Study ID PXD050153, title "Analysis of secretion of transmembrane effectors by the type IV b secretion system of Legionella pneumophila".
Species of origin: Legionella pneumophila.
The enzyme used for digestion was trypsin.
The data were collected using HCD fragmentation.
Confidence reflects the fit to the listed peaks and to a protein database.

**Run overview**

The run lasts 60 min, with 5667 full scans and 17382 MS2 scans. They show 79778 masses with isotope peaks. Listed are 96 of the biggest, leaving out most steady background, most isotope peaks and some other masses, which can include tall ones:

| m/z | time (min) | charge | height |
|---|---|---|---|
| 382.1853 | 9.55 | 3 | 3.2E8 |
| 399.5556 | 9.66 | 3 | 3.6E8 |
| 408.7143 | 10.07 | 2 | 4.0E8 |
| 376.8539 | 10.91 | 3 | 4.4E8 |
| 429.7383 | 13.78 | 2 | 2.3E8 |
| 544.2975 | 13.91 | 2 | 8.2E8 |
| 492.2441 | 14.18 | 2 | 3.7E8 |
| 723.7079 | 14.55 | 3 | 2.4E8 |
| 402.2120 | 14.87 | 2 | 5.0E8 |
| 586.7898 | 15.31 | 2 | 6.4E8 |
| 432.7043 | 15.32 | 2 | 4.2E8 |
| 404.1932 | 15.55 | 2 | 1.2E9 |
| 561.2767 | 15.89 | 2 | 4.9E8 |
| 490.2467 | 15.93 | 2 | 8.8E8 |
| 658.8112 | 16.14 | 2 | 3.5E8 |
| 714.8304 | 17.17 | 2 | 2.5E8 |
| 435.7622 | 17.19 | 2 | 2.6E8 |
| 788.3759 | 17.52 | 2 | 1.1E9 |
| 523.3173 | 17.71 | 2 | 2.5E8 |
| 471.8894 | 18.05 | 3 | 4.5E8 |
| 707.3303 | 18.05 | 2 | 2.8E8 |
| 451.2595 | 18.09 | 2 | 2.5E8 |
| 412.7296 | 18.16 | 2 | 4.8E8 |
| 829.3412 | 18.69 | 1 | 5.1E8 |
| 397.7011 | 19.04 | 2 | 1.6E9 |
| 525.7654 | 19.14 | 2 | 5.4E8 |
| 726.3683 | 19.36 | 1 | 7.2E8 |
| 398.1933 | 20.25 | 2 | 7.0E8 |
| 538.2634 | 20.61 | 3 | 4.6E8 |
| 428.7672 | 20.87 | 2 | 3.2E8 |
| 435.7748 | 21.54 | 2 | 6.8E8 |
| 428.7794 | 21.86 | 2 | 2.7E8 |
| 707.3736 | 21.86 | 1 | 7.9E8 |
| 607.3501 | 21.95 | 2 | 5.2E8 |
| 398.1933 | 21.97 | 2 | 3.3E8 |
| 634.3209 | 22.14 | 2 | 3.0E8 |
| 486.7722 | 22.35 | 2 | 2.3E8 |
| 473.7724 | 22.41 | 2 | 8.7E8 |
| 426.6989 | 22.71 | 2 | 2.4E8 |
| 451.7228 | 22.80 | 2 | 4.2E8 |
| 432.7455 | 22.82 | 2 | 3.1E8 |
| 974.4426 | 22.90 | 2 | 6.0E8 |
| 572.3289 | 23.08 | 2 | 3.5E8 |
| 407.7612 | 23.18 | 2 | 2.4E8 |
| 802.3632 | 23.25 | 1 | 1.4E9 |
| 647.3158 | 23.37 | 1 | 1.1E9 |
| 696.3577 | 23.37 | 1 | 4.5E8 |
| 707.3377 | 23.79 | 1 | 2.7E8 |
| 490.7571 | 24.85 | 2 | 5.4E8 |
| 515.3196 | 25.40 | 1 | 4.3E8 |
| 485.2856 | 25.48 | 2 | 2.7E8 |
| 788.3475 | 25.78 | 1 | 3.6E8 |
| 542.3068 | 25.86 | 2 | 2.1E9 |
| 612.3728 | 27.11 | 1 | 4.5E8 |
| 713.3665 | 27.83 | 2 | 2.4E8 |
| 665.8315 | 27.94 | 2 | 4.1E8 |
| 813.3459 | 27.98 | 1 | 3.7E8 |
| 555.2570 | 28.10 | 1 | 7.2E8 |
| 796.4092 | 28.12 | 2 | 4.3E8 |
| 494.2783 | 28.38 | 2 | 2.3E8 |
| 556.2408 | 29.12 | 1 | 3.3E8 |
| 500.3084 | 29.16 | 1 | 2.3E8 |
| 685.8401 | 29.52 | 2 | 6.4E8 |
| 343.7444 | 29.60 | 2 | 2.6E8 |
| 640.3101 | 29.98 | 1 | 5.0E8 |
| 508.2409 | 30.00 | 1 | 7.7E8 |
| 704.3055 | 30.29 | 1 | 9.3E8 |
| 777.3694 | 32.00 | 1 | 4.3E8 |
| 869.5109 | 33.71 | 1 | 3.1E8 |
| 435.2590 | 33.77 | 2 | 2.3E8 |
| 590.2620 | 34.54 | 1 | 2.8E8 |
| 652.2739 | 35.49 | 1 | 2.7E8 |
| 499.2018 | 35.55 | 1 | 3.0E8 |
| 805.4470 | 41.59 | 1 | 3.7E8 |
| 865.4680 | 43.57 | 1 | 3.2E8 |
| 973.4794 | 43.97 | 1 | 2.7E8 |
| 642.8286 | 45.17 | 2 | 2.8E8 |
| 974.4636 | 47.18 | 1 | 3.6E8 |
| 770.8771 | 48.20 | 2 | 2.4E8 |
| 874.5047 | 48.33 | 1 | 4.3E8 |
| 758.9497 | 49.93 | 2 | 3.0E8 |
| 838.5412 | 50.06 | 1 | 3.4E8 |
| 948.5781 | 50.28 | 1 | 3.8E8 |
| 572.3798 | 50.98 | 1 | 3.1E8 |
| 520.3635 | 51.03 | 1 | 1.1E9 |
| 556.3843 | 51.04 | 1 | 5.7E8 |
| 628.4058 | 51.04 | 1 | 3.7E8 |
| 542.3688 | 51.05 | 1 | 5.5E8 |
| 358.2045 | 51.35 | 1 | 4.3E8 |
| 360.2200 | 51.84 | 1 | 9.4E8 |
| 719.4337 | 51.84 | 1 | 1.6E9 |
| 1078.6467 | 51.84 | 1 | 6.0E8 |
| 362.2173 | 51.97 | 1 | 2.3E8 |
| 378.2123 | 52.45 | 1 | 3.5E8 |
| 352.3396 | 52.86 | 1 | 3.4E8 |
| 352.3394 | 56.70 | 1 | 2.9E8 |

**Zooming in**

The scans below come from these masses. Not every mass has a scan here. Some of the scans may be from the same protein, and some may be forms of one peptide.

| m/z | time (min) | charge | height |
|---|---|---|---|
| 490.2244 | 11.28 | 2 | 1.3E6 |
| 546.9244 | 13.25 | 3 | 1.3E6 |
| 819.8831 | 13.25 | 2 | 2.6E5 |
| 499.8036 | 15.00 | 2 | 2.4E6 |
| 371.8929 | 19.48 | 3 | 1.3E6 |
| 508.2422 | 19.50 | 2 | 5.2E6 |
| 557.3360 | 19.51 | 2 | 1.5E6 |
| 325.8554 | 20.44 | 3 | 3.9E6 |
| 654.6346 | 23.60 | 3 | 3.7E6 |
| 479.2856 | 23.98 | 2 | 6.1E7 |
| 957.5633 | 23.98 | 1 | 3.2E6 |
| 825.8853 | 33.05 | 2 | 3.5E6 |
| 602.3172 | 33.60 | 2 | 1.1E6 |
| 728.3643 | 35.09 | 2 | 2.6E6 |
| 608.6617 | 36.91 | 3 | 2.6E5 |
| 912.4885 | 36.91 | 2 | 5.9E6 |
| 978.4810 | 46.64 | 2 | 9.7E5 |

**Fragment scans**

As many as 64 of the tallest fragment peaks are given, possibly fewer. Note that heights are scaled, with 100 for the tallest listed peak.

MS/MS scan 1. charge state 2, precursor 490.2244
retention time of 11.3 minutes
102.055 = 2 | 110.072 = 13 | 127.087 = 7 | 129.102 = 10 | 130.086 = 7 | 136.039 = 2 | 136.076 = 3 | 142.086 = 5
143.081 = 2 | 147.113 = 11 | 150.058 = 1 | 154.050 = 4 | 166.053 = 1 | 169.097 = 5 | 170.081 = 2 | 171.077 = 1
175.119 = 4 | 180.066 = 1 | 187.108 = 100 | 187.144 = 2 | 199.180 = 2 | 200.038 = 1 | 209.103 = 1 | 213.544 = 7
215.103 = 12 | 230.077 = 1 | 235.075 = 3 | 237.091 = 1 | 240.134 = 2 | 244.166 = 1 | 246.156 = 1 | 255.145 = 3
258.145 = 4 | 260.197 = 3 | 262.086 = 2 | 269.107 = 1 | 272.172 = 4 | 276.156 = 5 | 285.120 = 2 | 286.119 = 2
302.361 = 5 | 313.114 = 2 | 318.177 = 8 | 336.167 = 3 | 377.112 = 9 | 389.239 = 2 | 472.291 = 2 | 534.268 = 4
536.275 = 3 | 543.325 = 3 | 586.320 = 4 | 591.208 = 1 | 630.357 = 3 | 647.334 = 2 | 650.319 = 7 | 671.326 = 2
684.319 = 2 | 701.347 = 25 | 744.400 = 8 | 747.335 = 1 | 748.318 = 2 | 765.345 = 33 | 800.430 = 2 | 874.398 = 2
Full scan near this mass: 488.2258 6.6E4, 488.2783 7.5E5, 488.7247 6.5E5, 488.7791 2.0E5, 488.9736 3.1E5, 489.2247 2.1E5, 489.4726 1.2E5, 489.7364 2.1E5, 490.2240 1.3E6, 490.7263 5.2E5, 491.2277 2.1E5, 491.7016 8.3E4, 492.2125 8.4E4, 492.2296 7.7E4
What it could be:
- DVDNM[+15.9949]IEK, secure, 99%
What each peak is:
ion	m/z
a2	187.108
y6	765.345
y6-CH4SO	701.347
b2	215.103
y1	147.113
y1-H2O	129.102
internal DNM[+15.9949]	377.112
y1-NH3	130.086
y5	650.319
y2	276.156
y5-CH4SO	586.320
y2-H2O	258.145
y4	536.275
y3	389.239
y6-NH3	748.318
imm E	102.055
internal NM[+15.9949]	262.086
y6-H2O	747.335
internal DN	230.077
b5	591.208

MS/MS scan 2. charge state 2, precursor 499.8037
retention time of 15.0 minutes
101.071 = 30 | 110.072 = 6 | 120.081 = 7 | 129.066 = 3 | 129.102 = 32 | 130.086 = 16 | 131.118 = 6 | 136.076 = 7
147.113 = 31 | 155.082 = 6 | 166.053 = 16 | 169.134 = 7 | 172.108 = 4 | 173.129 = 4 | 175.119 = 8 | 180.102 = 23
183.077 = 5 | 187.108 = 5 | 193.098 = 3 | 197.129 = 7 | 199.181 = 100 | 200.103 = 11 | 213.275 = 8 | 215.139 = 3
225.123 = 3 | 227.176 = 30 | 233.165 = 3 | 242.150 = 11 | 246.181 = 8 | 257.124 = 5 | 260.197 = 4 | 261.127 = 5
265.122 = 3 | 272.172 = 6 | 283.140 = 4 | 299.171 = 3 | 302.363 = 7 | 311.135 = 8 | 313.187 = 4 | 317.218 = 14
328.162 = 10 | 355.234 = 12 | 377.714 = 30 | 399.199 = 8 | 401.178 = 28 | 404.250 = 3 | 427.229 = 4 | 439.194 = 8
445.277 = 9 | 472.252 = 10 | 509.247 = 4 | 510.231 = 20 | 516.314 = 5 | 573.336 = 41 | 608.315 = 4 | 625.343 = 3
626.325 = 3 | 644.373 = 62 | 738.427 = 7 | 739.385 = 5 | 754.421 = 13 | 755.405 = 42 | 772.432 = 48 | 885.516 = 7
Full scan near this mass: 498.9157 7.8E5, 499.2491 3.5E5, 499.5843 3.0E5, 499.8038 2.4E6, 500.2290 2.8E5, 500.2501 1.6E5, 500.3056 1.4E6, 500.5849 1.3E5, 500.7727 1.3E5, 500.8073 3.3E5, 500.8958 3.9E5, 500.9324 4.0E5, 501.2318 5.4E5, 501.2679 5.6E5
What it could be:
- LLQAGAQAVK, secure, 99%
What each peak is:
ion	m/z
a2	199.181
y7	644.373
y8	772.432
y8-NH3	755.405
y6	573.336
y1-H2O	129.102
y1	147.113
imm Q	101.071
b2	227.176
y1-NH3	130.086
y3	317.218
b3	355.234
internal LQ	242.150
internal QA	200.103
internal QAGA	328.162
y4	445.277
y2	246.181
y9	885.516
y5	516.314
internal QAG	257.124
internal QA-CO	172.108
internal LQA	313.187
internal AG	129.066
internal QAV	299.171

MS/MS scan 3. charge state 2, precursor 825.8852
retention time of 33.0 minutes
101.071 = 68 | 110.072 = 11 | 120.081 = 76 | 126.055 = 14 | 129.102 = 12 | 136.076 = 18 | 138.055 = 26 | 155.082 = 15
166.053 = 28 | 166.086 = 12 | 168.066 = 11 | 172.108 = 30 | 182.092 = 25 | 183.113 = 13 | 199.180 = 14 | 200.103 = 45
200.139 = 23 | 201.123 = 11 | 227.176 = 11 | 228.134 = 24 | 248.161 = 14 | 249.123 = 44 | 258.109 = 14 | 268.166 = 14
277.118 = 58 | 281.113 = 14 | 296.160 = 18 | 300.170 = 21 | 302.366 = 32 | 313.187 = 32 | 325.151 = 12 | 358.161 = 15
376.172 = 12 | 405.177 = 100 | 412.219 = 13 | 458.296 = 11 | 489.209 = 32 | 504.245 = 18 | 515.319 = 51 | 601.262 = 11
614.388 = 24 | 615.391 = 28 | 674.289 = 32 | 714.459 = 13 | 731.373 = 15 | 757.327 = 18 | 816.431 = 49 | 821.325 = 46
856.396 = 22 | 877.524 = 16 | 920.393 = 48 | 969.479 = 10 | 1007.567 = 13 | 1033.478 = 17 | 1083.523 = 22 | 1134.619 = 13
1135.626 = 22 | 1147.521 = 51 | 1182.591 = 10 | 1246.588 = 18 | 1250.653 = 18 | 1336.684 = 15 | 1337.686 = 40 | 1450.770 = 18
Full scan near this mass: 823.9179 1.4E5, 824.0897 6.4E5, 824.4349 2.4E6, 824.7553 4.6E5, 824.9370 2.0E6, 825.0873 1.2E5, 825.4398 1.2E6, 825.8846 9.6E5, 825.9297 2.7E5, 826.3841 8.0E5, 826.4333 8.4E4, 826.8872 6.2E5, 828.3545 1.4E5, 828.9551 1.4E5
What it could be:
- FEQVNLVM[+15.9949]GQHADF, secure, 99%
What each peak is:
ion	m/z
b3	405.177
imm F	120.081
imm Q	101.071
b2	277.118
y10	1147.521
y8	920.393
y7	821.325
a2	249.123
y4	489.209
y6	674.289
y10-CH4SO	1083.523
y8-CH4SO	856.396
y11	1246.588
y7-CH4SO	757.327
b4	504.245
y9	1033.478
b6	731.373
y2	281.113
y1	166.086
b5-NH3	601.262
imm H	110.072
y9-CH4SO	969.479
y11-CH4SO	1182.591

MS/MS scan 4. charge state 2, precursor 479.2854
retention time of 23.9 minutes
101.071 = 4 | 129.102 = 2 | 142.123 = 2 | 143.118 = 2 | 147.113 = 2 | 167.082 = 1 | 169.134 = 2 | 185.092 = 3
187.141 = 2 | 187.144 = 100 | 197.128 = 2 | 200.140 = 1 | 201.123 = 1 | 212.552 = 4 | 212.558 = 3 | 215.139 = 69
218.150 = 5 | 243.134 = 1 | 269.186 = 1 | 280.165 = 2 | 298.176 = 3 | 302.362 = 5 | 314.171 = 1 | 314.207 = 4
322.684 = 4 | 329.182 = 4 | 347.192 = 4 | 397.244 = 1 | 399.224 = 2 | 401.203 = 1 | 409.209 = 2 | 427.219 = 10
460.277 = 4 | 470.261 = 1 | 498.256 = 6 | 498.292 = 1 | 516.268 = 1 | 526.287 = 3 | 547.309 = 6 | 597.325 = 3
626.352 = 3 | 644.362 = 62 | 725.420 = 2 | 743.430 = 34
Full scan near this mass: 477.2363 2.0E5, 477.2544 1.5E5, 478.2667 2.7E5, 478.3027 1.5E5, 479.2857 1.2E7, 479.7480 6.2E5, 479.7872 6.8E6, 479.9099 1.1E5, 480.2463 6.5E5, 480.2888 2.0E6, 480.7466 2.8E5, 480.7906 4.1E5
What it could be:
- TIVPSLEAK, secure, 99%
What each peak is:
ion	m/z
a2	187.144
b2	215.139
y6	644.362
y7	743.430
internal PSLE	427.219
y5	547.309
internal PSLEA	498.256
y2	218.150
y6++	322.684
b3	314.207
y3-H2O	329.182
y4	460.277
y3	347.192
internal PSL	298.176
y6-H2O	626.352
internal PS	185.092
y1	147.113
y1-H2O	129.102
internal PSL-H2O	280.165
b2-H2O	197.128
y7-H2O	725.420
internal LE	243.134
b5	498.292
y6-NH3++	314.171
y2-NH3	201.123
internal IVPS	397.244
y2-H2O	200.140
internal SLEA	401.203
internal PS-H2O	167.082

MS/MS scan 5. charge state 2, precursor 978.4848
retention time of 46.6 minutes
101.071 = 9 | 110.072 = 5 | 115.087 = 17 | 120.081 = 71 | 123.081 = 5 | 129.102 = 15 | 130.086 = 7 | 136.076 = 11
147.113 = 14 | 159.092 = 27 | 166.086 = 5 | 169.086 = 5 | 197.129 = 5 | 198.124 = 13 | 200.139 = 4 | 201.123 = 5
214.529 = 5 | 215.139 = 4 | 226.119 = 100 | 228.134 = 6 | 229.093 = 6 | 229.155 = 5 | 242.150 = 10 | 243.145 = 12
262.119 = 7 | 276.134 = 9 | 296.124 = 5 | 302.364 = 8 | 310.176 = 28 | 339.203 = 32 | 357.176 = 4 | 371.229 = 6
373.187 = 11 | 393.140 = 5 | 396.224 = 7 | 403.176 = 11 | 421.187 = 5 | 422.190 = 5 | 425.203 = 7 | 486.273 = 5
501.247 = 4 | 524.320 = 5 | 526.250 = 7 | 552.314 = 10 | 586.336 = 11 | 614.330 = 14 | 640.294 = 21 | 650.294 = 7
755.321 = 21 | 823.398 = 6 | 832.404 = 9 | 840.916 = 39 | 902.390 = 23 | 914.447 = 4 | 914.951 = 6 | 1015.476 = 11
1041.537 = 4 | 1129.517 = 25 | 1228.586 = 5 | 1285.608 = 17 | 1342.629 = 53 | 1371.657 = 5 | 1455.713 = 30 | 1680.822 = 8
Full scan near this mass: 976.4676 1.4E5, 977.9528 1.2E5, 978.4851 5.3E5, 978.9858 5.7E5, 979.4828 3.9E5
What it could be:
- GAFPQLGGVNLFDNTDYK, secure, 99%
What each peak is:
ion	m/z
internal PQ	226.119
imm F	120.081
y12	1342.629
y15++	840.916
internal PQL	339.203
y13	1455.713
y2	310.176
y9	1129.517
y7	902.390
y6	755.321
y5	640.294
y11	1285.608
y1-H2O	129.102
b6	614.330
y1	147.113
internal PQ-CO	198.124
a6	586.336
y8	1015.476
imm Y	136.076
b4	373.187
internal QL	242.150
internal PQLGGV	552.314
b3	276.134
a2	101.071
y15-NH3++	832.404
y15	1680.822
internal PQLG	396.224
y1-NH3	130.086
y3	425.203
y4	526.250
y16++ 13C	914.951
internal NL	228.134
y10	1228.586
internal FPQL	486.273
internal NL-CO	200.139
b5	501.247
y16++	914.447

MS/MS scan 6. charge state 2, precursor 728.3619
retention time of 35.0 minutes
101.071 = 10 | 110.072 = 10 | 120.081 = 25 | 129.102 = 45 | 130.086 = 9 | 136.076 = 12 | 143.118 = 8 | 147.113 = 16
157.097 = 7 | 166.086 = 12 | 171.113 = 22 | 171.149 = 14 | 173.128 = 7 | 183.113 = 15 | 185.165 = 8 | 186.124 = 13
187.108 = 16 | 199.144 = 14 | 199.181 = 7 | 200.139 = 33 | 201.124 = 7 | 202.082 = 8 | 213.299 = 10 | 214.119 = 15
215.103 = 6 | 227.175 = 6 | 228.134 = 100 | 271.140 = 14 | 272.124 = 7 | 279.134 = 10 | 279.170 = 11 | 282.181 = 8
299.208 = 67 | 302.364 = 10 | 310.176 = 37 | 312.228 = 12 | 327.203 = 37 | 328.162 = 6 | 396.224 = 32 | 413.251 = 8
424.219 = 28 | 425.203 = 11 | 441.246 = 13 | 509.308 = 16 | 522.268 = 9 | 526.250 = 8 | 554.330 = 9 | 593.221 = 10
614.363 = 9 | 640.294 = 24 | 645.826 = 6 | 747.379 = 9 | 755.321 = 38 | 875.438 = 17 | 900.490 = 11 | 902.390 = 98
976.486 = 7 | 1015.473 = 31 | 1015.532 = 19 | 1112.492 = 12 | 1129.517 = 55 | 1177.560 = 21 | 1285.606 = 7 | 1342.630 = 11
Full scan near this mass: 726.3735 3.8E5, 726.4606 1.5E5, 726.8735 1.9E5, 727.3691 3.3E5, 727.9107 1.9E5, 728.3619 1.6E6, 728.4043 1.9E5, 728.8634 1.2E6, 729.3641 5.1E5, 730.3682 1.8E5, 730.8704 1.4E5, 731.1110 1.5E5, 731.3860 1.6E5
Relative to scan 5, the neutral mass is about 500.25 Da lighter. Shared peaks include scan 5's y4, y5, y6, y7, y8, y9, y11 and y12.
What it could be:
- LGGVNLFDNTDYK, secure, 99%
What each peak is:
ion	m/z
b3	228.134
y7	902.390
a4	299.208
y9	1129.517
y1-H2O	129.102
y6	755.321
y2	310.176
b4	327.203
a3	200.139
y8	1015.473
b5-NH3	424.219
imm F	120.081
y5	640.294
b2	171.113
y1	147.113
internal VN	214.119
internal GVN	271.140
b5	441.246
internal VN-CO	186.124
imm Y	136.076
y9-NH3	1112.492
y12	1342.630
y3	425.203
b6	554.330
y1-NH3	130.086
a2	143.118
y4	526.250
a5	413.251
internal GV	157.097
y11	1285.606
internal GGVN	328.162

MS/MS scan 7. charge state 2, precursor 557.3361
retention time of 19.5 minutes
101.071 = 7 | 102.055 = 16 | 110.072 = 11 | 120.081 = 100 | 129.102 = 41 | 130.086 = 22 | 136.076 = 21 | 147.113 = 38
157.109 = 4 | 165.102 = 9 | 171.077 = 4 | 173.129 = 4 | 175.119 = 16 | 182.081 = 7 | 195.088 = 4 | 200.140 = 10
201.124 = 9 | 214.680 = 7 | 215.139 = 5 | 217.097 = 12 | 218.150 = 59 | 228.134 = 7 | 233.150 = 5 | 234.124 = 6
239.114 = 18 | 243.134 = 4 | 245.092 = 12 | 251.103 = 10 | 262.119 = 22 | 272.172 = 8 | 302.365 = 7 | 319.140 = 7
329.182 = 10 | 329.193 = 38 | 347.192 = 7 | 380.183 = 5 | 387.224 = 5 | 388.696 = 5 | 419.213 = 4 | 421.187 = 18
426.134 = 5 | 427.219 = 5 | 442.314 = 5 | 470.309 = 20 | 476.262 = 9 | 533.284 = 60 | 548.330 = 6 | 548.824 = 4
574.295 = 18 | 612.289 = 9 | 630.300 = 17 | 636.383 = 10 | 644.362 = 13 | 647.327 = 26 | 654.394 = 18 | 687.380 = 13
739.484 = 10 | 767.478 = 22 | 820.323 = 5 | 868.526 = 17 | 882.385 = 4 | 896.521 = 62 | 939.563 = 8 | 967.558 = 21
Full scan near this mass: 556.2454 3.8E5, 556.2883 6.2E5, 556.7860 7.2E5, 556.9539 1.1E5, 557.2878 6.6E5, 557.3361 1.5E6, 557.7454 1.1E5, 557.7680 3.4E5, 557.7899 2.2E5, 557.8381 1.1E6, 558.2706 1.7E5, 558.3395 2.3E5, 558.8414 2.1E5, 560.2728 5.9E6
Relative to scan 4, the neutral mass is about 156.10 Da heavier. The peaks in common include scan 4's y1, y2, y3 and y6. Shifted by that mass: scan 4's b3 to 470.309 (b4 here), b5 to 654.394 (b6 here).
What it could be:
- RTIVPSLEAK, secure, 99%
What each peak is:
ion	m/z
b8	896.521
y2	218.150
y1-H2O	129.102
y1	147.113
y1-NH3	130.086
b7	767.478
b9	967.558
b4	470.309
b6	654.394
a8	868.526
imm E	102.055
y6	644.362
y2-H2O	200.140
y3-H2O	329.182
b6-H2O	636.383
a7	739.484
y2-NH3	201.124
a9	939.563
y3	347.192
parent-H2O++	548.330
a4	442.314
internal PSLE	427.219
parent-NH3++	548.824

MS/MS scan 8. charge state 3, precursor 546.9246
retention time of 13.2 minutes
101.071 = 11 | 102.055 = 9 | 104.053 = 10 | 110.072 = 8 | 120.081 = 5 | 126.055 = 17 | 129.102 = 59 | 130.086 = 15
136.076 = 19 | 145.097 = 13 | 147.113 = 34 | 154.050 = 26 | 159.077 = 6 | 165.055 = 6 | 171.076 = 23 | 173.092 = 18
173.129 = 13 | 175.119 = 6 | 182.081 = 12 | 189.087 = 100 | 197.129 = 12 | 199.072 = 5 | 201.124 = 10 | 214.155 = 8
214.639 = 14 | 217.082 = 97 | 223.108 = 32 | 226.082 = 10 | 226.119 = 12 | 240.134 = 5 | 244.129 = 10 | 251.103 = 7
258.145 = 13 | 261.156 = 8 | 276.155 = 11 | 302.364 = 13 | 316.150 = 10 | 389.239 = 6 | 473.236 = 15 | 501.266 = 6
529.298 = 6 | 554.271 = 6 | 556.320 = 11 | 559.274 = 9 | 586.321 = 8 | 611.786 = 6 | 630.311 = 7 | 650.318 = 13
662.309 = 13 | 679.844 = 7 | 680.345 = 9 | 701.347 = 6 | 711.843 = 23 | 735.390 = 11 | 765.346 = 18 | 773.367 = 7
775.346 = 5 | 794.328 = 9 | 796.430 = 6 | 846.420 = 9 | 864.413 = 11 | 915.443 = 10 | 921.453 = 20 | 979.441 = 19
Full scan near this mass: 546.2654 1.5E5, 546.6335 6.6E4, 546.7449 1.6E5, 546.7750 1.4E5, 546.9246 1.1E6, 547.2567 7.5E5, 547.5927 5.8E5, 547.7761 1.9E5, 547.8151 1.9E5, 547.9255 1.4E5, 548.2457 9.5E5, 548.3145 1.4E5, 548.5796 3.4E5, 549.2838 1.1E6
Relative to scan 1, the neutral mass is about 659.32 Da heavier. Recurring here: that scan's y1, y2, y3, y5 and y6.
What it could be:
- SEVTDKDVDNM[+15.9949]IEK, secure, 99%
What each peak is:
ion	m/z
a2	189.087
b2	217.082
y1-H2O	129.102
y1	147.113
y12++	711.843
y8	979.441
y6	765.346
y1-NH3	130.086
y2-H2O	258.145
y5	650.318
y11++	662.309
internal VT-CO	173.129
y2	276.155
y7	864.413
internal DK	244.129
imm M	104.053
internal VT	201.124
b3	316.150
y8-CH4SO	915.443
y12-CH4SO++ 13C	680.345
imm E	102.055
y5-CH4SO	586.321
y11-CH4SO++	630.311
y12-CH4SO++	679.844
y6-CH4SO	701.347
y10++	611.786
y9++	554.271
y3	389.239
b7	775.346
b2-H2O	199.072

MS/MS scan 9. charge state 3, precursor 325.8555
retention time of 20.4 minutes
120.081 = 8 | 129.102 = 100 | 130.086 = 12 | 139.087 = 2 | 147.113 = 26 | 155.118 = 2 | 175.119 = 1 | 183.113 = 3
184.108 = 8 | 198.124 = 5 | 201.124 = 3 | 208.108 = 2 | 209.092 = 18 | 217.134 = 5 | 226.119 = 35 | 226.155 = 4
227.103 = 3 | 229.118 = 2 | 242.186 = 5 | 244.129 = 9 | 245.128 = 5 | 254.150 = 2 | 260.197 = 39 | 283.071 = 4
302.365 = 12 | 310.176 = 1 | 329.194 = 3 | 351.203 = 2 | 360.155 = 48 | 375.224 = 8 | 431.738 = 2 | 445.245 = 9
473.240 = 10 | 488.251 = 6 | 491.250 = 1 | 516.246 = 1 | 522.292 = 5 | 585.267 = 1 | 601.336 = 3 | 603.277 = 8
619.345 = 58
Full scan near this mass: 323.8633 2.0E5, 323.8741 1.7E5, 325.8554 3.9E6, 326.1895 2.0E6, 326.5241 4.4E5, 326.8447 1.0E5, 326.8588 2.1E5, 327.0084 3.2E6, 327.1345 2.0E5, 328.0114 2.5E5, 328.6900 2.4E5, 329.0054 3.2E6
What it could be:
- IDKPFDIK, secure, 99%
What each peak is:
ion	m/z
y1-H2O	129.102
y5	619.345
internal PFD	360.155
y2	260.197
y1	147.113
y1-NH3	130.086
internal PFDI	473.240
y3	375.224
imm F	120.081
internal DKPF	488.251
y4	522.292
y2-H2O	242.186
b5	601.336
a2	201.124
y7++	431.738
b2	229.118
y5++	310.176

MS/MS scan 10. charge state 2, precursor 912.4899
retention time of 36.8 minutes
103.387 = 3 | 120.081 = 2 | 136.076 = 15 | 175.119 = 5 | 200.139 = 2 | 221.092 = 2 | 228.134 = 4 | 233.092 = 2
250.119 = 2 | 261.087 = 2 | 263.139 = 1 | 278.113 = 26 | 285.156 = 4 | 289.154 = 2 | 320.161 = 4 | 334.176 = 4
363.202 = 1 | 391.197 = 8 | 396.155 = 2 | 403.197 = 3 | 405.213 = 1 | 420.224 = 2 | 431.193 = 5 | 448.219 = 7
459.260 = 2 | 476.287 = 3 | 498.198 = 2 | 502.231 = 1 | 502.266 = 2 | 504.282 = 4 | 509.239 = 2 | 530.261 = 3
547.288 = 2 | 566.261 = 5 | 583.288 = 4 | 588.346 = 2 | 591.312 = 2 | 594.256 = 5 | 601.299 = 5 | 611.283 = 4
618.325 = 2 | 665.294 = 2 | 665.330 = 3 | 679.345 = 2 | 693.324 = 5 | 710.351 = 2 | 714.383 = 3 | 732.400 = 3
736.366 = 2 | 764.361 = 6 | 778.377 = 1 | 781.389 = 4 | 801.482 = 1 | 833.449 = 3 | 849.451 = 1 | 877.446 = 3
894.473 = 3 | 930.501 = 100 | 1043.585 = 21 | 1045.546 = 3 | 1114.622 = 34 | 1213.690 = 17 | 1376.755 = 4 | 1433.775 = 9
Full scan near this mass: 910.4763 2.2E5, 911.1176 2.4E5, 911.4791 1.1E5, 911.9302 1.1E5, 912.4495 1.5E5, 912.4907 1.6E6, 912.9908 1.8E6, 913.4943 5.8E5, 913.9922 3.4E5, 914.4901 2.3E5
What it could be:
- YNIGYVALPTGSSGAVVR, secure, 98%
What each peak is:
ion	m/z
y10	930.501
y12	1114.622
b2	278.113
y11	1043.585
y13	1213.690
imm Y	136.076
y15	1433.775
b3	391.197
b4	448.219
b7-NH3	764.361
y1	175.119
b5-NH3	594.256
b4-NH3	431.193
b6-NH3	693.324
internal IGY	334.176
a5	583.288
internal GYV	320.161
y14	1376.755
b7	781.389
b5	611.283
internal NI	228.134
internal NIG	285.156
b8-NH3	877.446
y8-H2O	714.383
b8	894.473
y9	833.449
y8	732.400
b2-NH3	261.087
b6	710.351
internal NI-CO	200.139
a4	420.224
y6	588.346
internal GY	221.092
a2	250.119
a3	363.202
internal YV	263.139

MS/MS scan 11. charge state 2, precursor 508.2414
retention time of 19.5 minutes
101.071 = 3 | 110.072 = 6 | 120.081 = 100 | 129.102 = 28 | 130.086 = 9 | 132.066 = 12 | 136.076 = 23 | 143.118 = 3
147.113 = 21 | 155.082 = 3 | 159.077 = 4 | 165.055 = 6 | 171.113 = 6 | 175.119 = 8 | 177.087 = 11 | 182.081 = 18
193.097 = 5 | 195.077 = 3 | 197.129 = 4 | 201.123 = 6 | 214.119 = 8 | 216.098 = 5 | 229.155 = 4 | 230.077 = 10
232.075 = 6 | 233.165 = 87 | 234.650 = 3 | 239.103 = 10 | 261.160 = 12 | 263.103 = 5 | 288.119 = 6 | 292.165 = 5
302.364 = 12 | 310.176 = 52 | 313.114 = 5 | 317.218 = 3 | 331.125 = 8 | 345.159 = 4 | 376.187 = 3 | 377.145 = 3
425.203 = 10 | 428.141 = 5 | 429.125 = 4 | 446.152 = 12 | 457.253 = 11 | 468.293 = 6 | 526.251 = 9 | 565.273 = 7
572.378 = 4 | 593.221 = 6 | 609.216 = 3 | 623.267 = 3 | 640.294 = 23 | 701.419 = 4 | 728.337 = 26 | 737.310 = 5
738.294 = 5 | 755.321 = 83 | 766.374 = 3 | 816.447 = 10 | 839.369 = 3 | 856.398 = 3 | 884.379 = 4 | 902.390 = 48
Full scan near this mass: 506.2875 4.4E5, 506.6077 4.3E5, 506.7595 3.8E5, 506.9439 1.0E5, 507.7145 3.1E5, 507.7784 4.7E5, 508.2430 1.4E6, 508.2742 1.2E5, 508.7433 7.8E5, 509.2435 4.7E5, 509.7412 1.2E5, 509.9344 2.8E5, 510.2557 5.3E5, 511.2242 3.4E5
Compared with scan 6, this peptide measures about 440.24 Da lighter. Recurring here: that scan's y1, y2, y3, y4, y5, y6 and y7.
What it could be:
- LFDNTDYK, secure, 99%
What each peak is:
ion	m/z
imm F	120.081
a2	233.165
y6	755.321
y2	310.176
y7	902.390
y1-H2O	129.102
y5	640.294
imm Y	136.076
y1	147.113
b2	261.160
internal DNTD	446.152
y3	425.203
internal DN	230.077
y4	526.251
y1-NH3	130.086
internal DNT	331.125
y6-NH3	738.294
internal FD	263.103
internal NT	216.098
y2-H2O	292.165
internal DNT-H2O	313.114
y6-H2O	737.310
y7-H2O	884.379
y5-NH3	623.267
b3	376.187
internal FDN	377.145

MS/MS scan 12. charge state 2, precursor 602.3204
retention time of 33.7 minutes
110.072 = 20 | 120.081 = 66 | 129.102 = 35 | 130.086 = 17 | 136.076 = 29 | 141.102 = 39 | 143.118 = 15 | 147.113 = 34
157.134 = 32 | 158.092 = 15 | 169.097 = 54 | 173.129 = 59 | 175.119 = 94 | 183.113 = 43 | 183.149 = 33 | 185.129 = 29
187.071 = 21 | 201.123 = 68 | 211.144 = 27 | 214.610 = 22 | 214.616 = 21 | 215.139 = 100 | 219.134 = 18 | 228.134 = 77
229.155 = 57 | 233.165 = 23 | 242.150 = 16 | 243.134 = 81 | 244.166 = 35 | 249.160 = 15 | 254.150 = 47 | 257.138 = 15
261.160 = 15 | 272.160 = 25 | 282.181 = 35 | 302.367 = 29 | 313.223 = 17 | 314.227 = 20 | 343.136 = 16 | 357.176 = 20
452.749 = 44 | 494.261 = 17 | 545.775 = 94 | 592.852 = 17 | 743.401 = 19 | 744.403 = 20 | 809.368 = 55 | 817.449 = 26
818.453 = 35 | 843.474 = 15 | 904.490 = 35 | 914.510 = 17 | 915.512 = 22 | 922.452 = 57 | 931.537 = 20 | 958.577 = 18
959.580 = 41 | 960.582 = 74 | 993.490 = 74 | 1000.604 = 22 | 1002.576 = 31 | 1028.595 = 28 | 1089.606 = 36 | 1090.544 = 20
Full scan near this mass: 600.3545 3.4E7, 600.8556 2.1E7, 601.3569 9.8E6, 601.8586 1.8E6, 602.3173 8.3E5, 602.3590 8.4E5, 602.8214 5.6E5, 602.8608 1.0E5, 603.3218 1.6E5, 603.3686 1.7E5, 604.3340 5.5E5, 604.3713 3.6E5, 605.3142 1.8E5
What it could be:
- LPALDEAFAEK, secure, 99%
What each peak is:
ion	m/z
y10++	545.775
y9	993.490
imm F	120.081
y8	922.452
y7	809.368
y1-H2O	129.102
b3	282.181
y1	147.113
a2	183.149
b2	211.144
y10	1090.544
y4	494.261
y1-NH3	130.086

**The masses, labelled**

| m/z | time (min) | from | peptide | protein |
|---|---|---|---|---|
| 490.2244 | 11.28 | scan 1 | DVDNM[+15.9949]IEK | tig |
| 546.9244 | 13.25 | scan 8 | SEVTDKDVDNM[+15.9949]IEK | tig |
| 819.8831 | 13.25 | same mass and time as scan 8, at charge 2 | SEVTDKDVDNM[+15.9949]IEK | tig |
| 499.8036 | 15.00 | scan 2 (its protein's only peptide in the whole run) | LLQAGAQAVK | panB (rests on one peptide) |
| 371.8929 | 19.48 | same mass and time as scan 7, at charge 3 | RTIVPSLEAK | Major outer membrane protein (A0AAN5SZX1) |
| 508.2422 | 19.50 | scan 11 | LFDNTDYK | Major outer membrane protein (A0AAN5SZX1) |
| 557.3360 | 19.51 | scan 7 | RTIVPSLEAK | Major outer membrane protein (A0AAN5SZX1) |
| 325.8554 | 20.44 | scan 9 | IDKPFDIK | tig |
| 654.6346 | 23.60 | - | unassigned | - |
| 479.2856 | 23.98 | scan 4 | TIVPSLEAK | Major outer membrane protein (A0AAN5SZX1) |
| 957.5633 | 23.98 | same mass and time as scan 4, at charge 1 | TIVPSLEAK | Major outer membrane protein (A0AAN5SZX1) |
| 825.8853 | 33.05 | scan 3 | FEQVNLVM[+15.9949]GQHADF | Major outer membrane protein (A0AAN5SZX1) |
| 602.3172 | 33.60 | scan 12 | LPALDEAFAEK | tig |
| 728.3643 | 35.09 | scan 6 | LGGVNLFDNTDYK | Major outer membrane protein (A0AAN5SZX1) |
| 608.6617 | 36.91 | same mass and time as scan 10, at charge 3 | YNIGYVALPTGSSGAVVR | Major outer membrane protein (A0AAN5SZX1) |
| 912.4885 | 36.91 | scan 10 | YNIGYVALPTGSSGAVVR | Major outer membrane protein (A0AAN5SZX1) |
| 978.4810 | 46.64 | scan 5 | GAFPQLGGVNLFDNTDYK | Major outer membrane protein (A0AAN5SZX1) |

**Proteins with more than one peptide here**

- Scans 1, 8, 9 and 12: 4 peptides of Trigger factor (tig, Q5ZUD8). These scans cover residues 130-143, 207-214 and 245-255 of its 443 residues.
- Scans 3, 4, 5, 6, 7, 10 and 11: 7 peptides of Major outer membrane protein (JBJ86_03440, A0AAN5SZX1). These scans cover residues 137-150, 177-194, 229-246 and 253-262 of its 323 residues.